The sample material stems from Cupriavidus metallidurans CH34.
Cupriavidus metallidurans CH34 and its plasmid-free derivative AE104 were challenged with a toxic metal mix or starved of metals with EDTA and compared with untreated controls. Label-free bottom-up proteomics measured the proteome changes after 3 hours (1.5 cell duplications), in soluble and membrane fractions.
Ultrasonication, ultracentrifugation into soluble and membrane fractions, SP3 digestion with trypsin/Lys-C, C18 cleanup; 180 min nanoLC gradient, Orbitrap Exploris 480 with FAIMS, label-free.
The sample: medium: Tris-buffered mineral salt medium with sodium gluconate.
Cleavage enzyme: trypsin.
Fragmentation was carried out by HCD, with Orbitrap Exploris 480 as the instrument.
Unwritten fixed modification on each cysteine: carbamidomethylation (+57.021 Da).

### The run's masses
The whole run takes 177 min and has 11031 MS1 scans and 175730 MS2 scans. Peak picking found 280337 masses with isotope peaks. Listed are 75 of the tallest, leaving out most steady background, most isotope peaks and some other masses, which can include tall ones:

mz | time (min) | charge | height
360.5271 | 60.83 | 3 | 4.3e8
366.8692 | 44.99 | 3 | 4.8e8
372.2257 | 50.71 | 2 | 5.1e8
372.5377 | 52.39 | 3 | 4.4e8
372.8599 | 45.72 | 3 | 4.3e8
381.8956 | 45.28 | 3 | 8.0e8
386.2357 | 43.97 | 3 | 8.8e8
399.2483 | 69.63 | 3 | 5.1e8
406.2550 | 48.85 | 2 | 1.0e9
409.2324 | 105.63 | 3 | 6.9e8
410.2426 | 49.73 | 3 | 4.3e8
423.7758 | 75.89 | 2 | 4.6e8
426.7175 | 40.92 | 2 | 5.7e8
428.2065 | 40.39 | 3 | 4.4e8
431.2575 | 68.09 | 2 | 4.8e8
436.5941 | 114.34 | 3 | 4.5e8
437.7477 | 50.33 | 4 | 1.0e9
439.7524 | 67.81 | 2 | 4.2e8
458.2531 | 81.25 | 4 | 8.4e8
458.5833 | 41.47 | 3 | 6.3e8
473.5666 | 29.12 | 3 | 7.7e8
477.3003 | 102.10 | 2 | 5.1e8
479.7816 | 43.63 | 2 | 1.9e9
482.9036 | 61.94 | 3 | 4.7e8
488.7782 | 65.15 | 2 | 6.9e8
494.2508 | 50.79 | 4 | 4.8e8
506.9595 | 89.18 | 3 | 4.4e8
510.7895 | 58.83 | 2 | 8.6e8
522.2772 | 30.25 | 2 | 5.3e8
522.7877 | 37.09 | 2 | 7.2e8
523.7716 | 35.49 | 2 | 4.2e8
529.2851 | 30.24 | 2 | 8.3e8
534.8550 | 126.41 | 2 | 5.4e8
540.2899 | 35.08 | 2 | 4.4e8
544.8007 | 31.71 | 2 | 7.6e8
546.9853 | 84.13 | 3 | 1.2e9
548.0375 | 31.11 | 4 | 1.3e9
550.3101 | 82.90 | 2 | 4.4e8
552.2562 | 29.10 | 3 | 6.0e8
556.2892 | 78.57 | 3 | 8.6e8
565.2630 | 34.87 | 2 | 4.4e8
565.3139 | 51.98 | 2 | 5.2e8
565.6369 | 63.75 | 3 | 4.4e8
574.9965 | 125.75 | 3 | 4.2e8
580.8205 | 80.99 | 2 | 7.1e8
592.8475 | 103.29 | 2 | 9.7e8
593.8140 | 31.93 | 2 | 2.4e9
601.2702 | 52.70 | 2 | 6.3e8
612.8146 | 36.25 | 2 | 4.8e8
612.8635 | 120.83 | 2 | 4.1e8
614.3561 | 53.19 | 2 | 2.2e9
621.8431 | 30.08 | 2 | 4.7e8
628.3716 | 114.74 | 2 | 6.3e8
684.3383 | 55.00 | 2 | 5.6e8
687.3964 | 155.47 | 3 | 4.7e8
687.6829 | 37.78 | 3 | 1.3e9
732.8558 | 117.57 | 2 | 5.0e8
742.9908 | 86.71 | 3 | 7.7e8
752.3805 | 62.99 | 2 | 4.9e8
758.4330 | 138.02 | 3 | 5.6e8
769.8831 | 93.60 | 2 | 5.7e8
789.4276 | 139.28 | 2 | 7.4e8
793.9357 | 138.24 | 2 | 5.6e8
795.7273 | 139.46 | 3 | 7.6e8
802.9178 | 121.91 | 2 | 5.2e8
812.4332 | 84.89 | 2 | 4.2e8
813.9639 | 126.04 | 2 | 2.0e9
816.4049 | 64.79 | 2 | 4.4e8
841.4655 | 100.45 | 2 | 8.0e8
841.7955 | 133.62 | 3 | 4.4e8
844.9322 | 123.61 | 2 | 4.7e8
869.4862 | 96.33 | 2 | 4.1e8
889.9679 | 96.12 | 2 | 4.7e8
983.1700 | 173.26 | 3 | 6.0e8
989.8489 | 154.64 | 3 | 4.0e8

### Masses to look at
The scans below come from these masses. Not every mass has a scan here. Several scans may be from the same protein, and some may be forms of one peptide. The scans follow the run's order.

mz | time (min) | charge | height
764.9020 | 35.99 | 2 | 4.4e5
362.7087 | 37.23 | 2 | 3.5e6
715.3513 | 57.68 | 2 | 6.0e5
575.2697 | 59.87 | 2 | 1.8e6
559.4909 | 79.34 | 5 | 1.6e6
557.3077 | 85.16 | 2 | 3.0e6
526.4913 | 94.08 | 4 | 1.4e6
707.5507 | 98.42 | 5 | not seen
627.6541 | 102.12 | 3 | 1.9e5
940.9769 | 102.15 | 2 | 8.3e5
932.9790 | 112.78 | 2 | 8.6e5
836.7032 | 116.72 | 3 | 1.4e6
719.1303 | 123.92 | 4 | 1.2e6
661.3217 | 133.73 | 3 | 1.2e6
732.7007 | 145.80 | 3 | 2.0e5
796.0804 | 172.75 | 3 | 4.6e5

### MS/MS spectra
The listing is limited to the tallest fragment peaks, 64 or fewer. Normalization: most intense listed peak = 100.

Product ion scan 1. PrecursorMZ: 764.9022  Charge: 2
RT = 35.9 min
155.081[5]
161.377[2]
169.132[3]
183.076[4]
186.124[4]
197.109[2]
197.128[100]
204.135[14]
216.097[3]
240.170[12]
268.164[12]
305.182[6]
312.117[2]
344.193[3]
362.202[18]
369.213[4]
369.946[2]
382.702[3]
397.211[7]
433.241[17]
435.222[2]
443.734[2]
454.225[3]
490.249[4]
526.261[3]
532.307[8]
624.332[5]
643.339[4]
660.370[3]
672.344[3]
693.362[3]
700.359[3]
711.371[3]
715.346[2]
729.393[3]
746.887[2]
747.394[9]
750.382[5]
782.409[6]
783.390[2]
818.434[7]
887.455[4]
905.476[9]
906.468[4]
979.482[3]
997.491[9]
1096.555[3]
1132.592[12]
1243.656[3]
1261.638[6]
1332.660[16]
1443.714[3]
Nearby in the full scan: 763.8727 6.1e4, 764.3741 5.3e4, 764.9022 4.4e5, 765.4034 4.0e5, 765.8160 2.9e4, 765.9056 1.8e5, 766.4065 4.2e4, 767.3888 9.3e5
Interpreted peaks: none made
ID: unidentified

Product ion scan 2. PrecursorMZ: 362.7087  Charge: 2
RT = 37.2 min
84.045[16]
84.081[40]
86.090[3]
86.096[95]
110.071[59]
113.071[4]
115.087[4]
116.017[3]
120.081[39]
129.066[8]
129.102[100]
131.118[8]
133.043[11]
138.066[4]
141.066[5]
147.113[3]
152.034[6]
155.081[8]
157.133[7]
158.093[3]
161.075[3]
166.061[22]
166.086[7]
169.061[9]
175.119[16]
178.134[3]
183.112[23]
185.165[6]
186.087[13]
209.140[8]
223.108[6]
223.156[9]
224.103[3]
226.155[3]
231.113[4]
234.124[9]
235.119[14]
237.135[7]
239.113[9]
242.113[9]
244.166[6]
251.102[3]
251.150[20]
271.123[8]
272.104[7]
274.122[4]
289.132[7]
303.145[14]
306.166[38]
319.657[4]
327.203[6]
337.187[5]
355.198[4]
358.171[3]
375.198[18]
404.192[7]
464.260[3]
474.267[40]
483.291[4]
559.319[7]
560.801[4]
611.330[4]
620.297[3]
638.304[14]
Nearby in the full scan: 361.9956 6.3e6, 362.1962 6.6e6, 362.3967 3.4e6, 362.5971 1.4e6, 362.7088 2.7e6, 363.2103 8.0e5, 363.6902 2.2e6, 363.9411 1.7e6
Interpreted peaks: none made
ID: unassigned

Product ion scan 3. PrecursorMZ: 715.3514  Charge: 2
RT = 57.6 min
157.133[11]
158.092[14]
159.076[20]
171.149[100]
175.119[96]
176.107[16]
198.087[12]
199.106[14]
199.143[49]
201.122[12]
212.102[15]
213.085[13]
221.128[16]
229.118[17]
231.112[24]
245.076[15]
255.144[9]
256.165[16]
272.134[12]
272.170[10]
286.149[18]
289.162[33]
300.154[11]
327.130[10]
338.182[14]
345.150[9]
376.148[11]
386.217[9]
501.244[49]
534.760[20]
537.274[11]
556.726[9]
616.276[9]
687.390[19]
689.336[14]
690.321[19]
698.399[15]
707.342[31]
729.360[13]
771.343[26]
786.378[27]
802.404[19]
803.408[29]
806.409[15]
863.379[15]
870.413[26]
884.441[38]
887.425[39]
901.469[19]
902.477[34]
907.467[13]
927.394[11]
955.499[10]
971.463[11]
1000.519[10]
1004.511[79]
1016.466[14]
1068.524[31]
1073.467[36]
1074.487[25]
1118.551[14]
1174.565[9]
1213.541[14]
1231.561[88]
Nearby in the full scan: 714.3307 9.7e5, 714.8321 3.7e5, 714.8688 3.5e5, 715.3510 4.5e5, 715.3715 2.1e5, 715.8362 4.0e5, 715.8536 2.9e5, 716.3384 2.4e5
Interpreted peaks: 175.119 (y1), 338.182 (y2), 501.244 (y3), 616.276 (y4), 729.360 (y5), 786.378 (y6), 887.425 (y7), 1016.466 (y8), 1231.561 (y11), 199.143 (b2), 256.165 (b3), 158.092 (y1-NH3), 1213.541 (y11-H2O), 171.149 (a2)
ID: VVGTGETGLDYYR
Confidence: secure
Protein: Metallodependent hydrolase, TatD family (Rmet_1825, Q1LMC2)
Further peaks fit a co-eluting peptide: LADEVVLTSDNPR, 2+, precursor 714.87. Ions: 272.170 (y2), 300.154 (b3), 386.217 (y3), 802.404 (y7), 901.469 (y8)

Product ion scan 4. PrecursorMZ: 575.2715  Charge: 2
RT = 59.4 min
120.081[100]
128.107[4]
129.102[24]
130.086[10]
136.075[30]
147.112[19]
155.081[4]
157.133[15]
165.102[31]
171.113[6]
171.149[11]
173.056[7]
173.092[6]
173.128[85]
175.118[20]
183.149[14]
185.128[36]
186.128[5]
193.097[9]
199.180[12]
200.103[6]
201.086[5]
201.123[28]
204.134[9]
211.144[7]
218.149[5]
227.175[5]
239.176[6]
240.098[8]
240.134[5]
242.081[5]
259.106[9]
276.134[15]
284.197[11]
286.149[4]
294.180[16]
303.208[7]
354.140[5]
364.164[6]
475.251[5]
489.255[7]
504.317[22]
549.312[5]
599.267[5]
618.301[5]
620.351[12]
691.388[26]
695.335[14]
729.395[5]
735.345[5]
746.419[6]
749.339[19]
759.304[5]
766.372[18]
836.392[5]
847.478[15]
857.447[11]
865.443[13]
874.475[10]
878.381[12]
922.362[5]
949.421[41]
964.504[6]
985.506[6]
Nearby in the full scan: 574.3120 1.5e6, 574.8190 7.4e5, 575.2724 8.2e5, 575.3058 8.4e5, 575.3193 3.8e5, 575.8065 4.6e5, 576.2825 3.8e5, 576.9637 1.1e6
Interpreted peaks: 175.118 (y1), 489.255 (y3), 618.301 (y4), 749.339 (y5), 878.381 (y6), 949.421 (y7), 201.123 (b2), 286.149 (y2-NH3), 173.128 (a2)
ID: SIAEMEWQR
Confidence: secure
Protein: Metallodependent hydrolase, TatD family (Rmet_1825, Q1LMC2)
Further peaks fit a co-eluting peptide: IAVVAGYGDVGK, 2+, precursor 574.82. Ions: 147.112 (y1), 185.128 (b2), 204.134 (y2), 284.197 (b3), 475.251 (y5), 695.335 (y7), 766.372 (y8), 865.443 (y9), 964.504 (y10)

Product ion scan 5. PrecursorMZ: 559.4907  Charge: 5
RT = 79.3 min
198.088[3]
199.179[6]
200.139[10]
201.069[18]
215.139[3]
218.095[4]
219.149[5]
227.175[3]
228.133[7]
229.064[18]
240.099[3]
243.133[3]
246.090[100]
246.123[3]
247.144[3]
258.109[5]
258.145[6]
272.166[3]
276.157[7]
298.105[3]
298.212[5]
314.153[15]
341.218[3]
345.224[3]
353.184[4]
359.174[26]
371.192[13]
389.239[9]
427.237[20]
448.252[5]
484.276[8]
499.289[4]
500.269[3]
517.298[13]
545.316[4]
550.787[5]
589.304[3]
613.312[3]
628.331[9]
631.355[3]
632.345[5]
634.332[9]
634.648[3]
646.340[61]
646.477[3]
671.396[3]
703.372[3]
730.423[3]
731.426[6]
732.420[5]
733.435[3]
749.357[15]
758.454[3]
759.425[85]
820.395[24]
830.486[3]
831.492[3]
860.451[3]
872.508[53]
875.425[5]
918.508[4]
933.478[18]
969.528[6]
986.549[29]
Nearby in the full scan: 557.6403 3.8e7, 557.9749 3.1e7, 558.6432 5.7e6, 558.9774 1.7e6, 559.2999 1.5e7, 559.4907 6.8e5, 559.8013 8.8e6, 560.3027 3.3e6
Interpreted peaks: none made
ID: unknown
Some peaks fit a peptide that may have been co-isolated: MNIIEQIEK, 2+, precursor 559.30. Ions: 246.090 (b2), 276.157 (y2), 359.174 (b3), 389.239 (y3), 517.298 (y4), 646.340 (y5), 759.425 (y6), 872.508 (y7), 986.549 (y8)

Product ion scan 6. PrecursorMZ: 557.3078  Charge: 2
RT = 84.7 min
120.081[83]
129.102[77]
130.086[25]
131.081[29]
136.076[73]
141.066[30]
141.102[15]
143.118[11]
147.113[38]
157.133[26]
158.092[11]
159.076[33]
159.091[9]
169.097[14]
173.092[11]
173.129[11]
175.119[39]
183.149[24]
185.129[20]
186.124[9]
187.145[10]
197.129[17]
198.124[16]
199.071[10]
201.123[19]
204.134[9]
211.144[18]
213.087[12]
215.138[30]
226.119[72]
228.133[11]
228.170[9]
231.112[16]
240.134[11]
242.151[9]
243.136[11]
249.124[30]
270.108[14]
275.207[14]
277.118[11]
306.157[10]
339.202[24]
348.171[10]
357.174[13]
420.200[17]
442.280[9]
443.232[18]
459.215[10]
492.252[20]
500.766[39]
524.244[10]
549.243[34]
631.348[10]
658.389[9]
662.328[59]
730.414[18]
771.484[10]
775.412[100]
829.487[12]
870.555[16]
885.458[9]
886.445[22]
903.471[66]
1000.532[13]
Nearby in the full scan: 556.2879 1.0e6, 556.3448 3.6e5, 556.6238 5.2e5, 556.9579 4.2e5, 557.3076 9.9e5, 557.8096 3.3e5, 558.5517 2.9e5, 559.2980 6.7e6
Interpreted peaks: 175.119 (y1), 306.157 (y2), 420.200 (y3), 549.243 (y4), 662.328 (y5), 775.412 (y6), 903.471 (y7), 1000.532 (y8), 500.766 (y8(2+)), 211.144 (b2), 339.202 (b3), 158.092 (y1-NH3), 885.458 (y7-H2O), 886.445 (y7-NH3), 443.232 (y7-H2O(2+)), 492.252 (y8-NH3(2+)), 183.149 (a2), 357.174 (internal-LEN)
ID: LPQLLENMR
Confidence: secure
Protein: Metallodependent hydrolase, TatD family (Rmet_1825, Q1LMC2)

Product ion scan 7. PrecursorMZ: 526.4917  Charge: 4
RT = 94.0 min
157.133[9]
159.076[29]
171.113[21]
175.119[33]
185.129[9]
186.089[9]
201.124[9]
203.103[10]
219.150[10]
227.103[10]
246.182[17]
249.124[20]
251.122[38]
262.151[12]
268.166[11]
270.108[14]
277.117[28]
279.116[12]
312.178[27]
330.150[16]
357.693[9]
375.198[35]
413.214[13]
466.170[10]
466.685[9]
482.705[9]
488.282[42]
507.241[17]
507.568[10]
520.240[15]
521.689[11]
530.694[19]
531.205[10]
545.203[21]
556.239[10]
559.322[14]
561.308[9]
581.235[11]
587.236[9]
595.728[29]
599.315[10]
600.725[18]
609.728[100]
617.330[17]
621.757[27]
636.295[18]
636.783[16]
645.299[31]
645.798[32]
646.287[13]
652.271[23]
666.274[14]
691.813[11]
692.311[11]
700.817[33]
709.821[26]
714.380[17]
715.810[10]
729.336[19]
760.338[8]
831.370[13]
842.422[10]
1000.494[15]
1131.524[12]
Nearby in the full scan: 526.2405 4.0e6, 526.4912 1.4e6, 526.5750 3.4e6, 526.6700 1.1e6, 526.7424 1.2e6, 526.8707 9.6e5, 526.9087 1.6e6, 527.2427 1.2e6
Interpreted peaks: 175.119 (y1), 375.198 (y3), 488.282 (y4), 617.330 (y5), 714.380 (y6), 357.693 (y6(2+)), 279.116 (b2), 621.757 (b10(2+)), 599.315 (y5-H2O), 251.122 (a2)
ID: MFVDSHCHIDFPELAER
Confidence: probable
Protein: Metallodependent hydrolase, TatD family (Rmet_1825, Q1LMC2)

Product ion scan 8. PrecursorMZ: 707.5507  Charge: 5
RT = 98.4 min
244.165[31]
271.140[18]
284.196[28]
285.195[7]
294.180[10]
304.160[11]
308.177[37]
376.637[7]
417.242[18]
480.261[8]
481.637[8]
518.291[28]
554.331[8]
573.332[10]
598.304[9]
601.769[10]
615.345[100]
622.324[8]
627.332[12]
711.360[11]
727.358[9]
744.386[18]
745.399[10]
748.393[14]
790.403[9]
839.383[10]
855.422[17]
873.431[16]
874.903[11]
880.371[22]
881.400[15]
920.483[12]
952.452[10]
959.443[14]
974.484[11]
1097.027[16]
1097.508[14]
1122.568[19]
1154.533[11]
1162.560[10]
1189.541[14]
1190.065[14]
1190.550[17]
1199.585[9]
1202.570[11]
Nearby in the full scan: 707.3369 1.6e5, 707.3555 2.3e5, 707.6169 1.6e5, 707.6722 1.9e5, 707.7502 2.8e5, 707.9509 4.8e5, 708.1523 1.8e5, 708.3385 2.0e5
Interpreted peaks: 304.160 (y2), 417.242 (y3), 518.291 (y4), 615.345 (y5), 308.177 (y5(2+)), 744.386 (y6), 873.431 (y7), 284.196 (b3), 480.261 (b9(2+)), 727.358 (y6-NH3), 855.422 (y7-H2O), 745.399 (b14-H2O(2+))
ID: VLALAEQHPNLYASVGVHPDYEEGAEEPTLER
Confidence: probable
Protein: Metallodependent hydrolase, TatD family (Rmet_1825, Q1LMC2)

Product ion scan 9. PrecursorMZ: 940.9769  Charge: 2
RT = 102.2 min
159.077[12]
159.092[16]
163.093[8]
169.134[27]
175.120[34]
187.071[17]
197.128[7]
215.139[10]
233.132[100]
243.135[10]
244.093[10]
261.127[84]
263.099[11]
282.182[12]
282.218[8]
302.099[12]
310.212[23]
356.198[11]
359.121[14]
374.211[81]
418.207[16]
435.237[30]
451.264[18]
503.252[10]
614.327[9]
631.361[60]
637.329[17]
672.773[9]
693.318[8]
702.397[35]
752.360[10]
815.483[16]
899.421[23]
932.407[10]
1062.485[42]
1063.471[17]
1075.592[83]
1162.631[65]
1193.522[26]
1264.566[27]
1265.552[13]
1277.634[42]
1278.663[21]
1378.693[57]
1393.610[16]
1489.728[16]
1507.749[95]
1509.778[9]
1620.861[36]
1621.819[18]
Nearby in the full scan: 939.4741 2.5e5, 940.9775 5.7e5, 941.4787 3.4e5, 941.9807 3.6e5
Interpreted peaks: 175.120 (y1), 435.237 (y3), 631.361 (y5), 702.397 (y6), 815.483 (y7), 1075.592 (y9), 1162.631 (y10), 1277.634 (y11), 1378.693 (y12), 1507.749 (y13), 261.127 (b2), 374.211 (b3), 503.252 (b4), 418.207 (y3-NH3), 614.327 (y5-NH3), 1489.728 (y13-H2O), 197.128 (b2-CH4SO), 310.212 (b3-CH4SO), 356.198 (b3-H2O), 233.132 (a2), 215.139 (internal-IE-CO), 243.135 (internal-IE), 282.182 (internal-LAP)
ID: M[+15.9949]LIETDSPYLAPVPYR
Confidence: secure
Protein: Metallodependent hydrolase, TatD family (Rmet_1825, Q1LMC2)

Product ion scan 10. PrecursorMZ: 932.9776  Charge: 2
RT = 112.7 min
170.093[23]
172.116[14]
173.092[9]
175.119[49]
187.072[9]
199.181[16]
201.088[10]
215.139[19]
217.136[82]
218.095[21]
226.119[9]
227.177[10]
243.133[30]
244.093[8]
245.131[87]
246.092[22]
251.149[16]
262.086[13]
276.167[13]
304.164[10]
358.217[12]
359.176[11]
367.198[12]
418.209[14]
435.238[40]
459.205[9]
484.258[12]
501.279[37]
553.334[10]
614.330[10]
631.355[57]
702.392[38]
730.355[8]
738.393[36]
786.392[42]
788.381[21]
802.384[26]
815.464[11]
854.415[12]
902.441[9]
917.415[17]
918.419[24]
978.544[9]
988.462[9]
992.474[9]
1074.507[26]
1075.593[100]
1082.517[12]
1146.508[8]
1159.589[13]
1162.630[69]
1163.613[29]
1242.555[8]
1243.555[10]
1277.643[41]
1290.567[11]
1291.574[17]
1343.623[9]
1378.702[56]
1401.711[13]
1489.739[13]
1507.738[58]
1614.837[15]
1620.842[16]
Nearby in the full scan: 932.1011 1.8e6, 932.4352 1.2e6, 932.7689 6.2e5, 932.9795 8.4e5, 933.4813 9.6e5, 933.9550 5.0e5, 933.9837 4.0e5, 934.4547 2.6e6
Against scan 9, this peptide measures about 16.00 Da lighter. Recurring here: that scan's y5, y6, y7, y9, y10, y11, y12 and y13. Moved by the same mass: scan 9's b2 to 245.131, b3 to 358.217.
Interpreted peaks: 175.119 (y1), 435.238 (y3), 631.355 (y5), 702.392 (y6), 815.464 (y7), 978.544 (y8), 1075.593 (y9), 1162.630 (y10), 1277.643 (y11), 1378.702 (y12), 1507.738 (y13), 1620.842 (y14), 245.131 (b2), 358.217 (b3), 418.209 (y3-NH3), 614.330 (y5-NH3), 1489.739 (y13-H2O), 217.136 (a2), 199.181 (internal-LI-CO), 215.139 (internal-IE-CO), 227.177 (internal-LI), 243.133 (internal-IE)
ID: MLIETDSPYLAPVPYR
Confidence: secure
Protein: Metallodependent hydrolase, TatD family (Rmet_1825, Q1LMC2)
Further peaks fit a co-eluting peptide: NMITGAAQMDGAILVCSAADGPM[+15.9949]PQTR, 3+, precursor 931.43. Ions: 246.092 (b2), 276.167 (y2), 359.176 (b3), 501.279 (y4), 802.384 (y7), 917.415 (y8), 918.419 (b9)

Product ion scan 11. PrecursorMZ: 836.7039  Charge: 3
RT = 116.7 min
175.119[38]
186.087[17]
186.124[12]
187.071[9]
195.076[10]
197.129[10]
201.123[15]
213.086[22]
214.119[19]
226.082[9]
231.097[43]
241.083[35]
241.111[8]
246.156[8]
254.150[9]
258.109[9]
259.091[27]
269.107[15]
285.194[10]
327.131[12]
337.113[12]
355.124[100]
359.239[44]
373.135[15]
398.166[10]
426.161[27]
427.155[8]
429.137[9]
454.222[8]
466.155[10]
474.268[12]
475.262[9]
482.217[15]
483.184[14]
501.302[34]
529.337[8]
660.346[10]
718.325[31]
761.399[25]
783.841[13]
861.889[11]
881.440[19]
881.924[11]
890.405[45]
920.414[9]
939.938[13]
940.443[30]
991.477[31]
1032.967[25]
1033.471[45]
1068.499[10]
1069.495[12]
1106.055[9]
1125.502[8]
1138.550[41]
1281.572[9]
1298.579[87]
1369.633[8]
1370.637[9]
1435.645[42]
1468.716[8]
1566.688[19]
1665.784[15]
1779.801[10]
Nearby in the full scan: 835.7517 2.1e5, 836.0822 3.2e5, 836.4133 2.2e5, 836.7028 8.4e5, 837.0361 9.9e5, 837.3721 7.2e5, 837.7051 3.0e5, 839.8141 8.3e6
Interpreted peaks: 175.119 (y1), 246.156 (y2), 359.239 (y3), 474.268 (y4), 660.346 (y5), 761.399 (y6), 991.477 (y8), 1138.550 (y9), 1298.579 (y10), 1435.645 (y11), 718.325 (y11(2+)), 1566.688 (y12), 783.841 (y12(2+)), 861.889 (y14(2+)), 1779.801 (y15), 890.405 (y15(2+)), 939.938 (y16(2+)), 1032.967 (y18(2+)), 1068.499 (y19(2+)), 1125.502 (y20(2+)), 259.091 (b2), 373.135 (b3), 1281.572 (y10-NH3), 241.083 (b2-H2O), 355.124 (b3-H2O), 426.161 (b4-H2O), 483.184 (b5-H2O), 231.097 (a2), 186.087 (internal-NA), 187.071 (internal-GE), 214.119 (internal-VGG), 241.111 (internal-MH-CO), 258.109 (internal-AGE), 269.107 (internal-MH), 429.137 (internal-MHC), 1033.471 (y18(2+) iso1)
ID: EENAGEVGGVMHCFTETWDIAR
Confidence: secure
Protein: Metallodependent hydrolase, TatD family (Rmet_1825, Q1LMC2)

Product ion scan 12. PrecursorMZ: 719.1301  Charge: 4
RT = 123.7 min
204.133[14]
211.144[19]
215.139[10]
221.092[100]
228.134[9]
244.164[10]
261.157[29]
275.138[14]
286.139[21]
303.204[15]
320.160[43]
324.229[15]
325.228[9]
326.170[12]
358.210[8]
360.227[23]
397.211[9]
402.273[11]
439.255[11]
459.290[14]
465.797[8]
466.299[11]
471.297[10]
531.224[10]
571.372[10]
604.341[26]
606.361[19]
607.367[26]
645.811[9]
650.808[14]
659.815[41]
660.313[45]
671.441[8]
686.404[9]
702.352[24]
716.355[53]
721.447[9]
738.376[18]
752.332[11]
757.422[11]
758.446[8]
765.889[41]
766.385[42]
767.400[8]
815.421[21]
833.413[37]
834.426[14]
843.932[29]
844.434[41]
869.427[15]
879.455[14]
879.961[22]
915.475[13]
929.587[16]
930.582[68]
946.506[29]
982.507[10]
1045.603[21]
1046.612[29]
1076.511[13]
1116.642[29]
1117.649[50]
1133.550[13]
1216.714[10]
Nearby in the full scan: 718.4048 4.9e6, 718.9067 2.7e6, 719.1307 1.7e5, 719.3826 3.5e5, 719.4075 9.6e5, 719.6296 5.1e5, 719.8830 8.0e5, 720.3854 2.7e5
Interpreted peaks: none made
ID: no confident match

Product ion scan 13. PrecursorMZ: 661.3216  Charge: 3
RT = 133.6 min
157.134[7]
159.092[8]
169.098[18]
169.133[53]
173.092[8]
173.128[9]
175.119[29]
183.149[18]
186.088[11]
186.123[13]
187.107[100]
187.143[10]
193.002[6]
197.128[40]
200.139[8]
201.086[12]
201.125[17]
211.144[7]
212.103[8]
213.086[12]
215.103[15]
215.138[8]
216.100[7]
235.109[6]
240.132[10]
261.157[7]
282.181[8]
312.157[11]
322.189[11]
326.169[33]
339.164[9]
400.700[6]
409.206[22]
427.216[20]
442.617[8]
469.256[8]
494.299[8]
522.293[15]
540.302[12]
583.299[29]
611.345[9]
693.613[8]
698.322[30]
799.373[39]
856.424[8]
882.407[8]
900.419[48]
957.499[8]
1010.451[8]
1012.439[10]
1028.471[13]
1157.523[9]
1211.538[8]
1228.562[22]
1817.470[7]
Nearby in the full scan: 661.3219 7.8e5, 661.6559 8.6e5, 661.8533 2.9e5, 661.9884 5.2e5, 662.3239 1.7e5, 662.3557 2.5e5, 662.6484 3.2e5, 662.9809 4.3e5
Interpreted peaks: 175.119 (y1), 322.189 (y2), 469.256 (y3), 583.299 (y4), 698.322 (y5), 799.373 (y6), 900.419 (y7), 1028.471 (y8), 1157.523 (y9), 1228.562 (y10), 215.103 (b2), 312.157 (b3), 882.407 (y7-H2O), 1211.538 (y10-NH3), 187.107 (a2), 169.133 (internal-VP-CO), 173.092 (internal-AE-CO), 187.143 (internal-TI-CO), 197.128 (internal-VP), 201.086 (internal-AE), 215.138 (internal-TI), 326.169 (internal-PVE), 427.216 (internal-PVET), 540.302 (internal-PVETI), 611.345 (internal-PVETIA)
ID: DVPVETIAEQTTDNFFR
Confidence: secure
Protein: Metallodependent hydrolase, TatD family (Rmet_1825, Q1LMC2)

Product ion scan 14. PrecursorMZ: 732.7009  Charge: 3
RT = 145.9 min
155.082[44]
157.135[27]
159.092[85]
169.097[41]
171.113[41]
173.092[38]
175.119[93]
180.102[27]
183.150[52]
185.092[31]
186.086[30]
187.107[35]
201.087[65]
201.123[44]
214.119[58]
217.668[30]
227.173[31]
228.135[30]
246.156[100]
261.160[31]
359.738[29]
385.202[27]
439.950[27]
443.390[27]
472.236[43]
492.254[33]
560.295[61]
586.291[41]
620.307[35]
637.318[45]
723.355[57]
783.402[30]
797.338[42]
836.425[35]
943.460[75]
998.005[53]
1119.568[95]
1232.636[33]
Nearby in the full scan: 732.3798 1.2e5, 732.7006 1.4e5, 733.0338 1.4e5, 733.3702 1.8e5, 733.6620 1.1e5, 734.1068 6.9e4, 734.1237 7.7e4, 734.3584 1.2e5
Interpreted peaks: 175.119 (y1), 246.156 (y2), 586.291 (y6), 723.355 (y7), 836.425 (y8), 1119.568 (y10), 560.295 (y10(2+)), 1232.636 (y11), 214.119 (b3), 159.092 (imm(W))
ID: AAAEMTEFLLPWLHGAPDAR
Confidence: probable
Protein: Transcriptional regulator, RpiR/GlvR-family (Rmet_1405, Q1LNI8)

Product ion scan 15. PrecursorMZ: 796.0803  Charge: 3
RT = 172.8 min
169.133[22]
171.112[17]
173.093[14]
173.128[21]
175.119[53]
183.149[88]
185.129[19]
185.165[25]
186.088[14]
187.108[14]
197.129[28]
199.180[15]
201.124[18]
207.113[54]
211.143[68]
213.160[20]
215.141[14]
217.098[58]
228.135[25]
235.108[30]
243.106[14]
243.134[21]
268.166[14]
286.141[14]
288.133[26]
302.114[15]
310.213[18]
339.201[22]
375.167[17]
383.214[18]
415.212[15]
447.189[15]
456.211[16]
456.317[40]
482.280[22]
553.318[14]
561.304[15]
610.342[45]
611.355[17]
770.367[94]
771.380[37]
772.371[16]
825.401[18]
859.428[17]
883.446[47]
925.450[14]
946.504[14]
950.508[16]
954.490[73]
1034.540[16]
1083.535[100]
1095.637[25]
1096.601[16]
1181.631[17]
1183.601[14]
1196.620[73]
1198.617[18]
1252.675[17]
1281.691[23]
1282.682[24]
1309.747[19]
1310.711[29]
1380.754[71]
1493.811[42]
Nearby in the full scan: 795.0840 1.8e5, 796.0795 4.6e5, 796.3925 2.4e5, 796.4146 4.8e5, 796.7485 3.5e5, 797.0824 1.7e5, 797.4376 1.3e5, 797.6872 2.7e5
Interpreted peaks: 175.119 (y1), 383.214 (y3), 482.280 (y4), 553.318 (y5), 610.342 (y6), 770.367 (y7), 883.446 (y8), 954.490 (y9), 1083.535 (y10), 1196.620 (y11), 1380.754 (y13), 1493.811 (y14), 235.108 (b2), 217.098 (b2-H2O), 288.133 (b3-H2O), 207.113 (a2), 171.112 (internal-AV), 173.093 (internal-AT), 173.128 (internal-TV-CO), 185.129 (internal-LA), 185.165 (internal-VL-CO), 186.088 (internal-AN), 201.124 (internal-TV), 213.160 (internal-VL), 228.135 (internal-GAV), 243.134 (internal-IE)
ID: FSANSDATVLALIEALCGAVAHR
Confidence: secure
Protein: Transcriptional regulator, RpiR/GlvR-family (Rmet_1405, Q1LNI8)

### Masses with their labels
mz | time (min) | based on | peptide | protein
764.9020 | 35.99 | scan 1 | unassigned | -
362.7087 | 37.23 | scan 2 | unassigned | -
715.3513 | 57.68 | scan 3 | VVGTGETGLDYYR | Metallodependent hydrolase, TatD family (Q1LMC2)
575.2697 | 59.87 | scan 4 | SIAEMEWQR | Metallodependent hydrolase, TatD family (Q1LMC2)
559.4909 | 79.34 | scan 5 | unassigned | -
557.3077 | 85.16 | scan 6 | LPQLLENMR | Metallodependent hydrolase, TatD family (Q1LMC2)
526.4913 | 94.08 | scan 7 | MFVDSHCHIDFPELAER | Metallodependent hydrolase, TatD family (Q1LMC2)
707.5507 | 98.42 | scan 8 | VLALAEQHPNLYASVGVHPDYEEGAEEPTLER | Metallodependent hydrolase, TatD family (Q1LMC2)
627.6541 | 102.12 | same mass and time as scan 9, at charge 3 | M[+15.9949]LIETDSPYLAPVPYR | Metallodependent hydrolase, TatD family (Q1LMC2)
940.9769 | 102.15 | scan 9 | M[+15.9949]LIETDSPYLAPVPYR | Metallodependent hydrolase, TatD family (Q1LMC2)
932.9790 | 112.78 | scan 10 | MLIETDSPYLAPVPYR | Metallodependent hydrolase, TatD family (Q1LMC2)
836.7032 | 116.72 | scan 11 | EENAGEVGGVMHCFTETWDIAR | Metallodependent hydrolase, TatD family (Q1LMC2)
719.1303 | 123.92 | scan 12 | unassigned | -
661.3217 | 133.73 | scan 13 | DVPVETIAEQTTDNFFR | Metallodependent hydrolase, TatD family (Q1LMC2)
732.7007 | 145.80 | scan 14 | AAAEMTEFLLPWLHGAPDAR | Transcriptional regulator, RpiR/GlvR-family (Q1LNI8)
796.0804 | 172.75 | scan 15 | FSANSDATVLALIEALCGAVAHR | Transcriptional regulator, RpiR/GlvR-family (Q1LNI8)

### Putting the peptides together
- Scans 3, 4, 6, 7, 8, 9, 10, 11 and 13: 8 peptides of Metallodependent hydrolase, TatD family (Rmet_1825, Q1LMC2). These scans cover residues 1-26, 46-77, 87-99, 104-112, 146-167, 202-217 and 238-254 of its 265 residues.
- Scans 14 and 15: 2 peptides of Transcriptional regulator, RpiR/GlvR-family (Rmet_1405, Q1LNI8). These scans cover residues 279-301 and 308-327 of its 337 residues.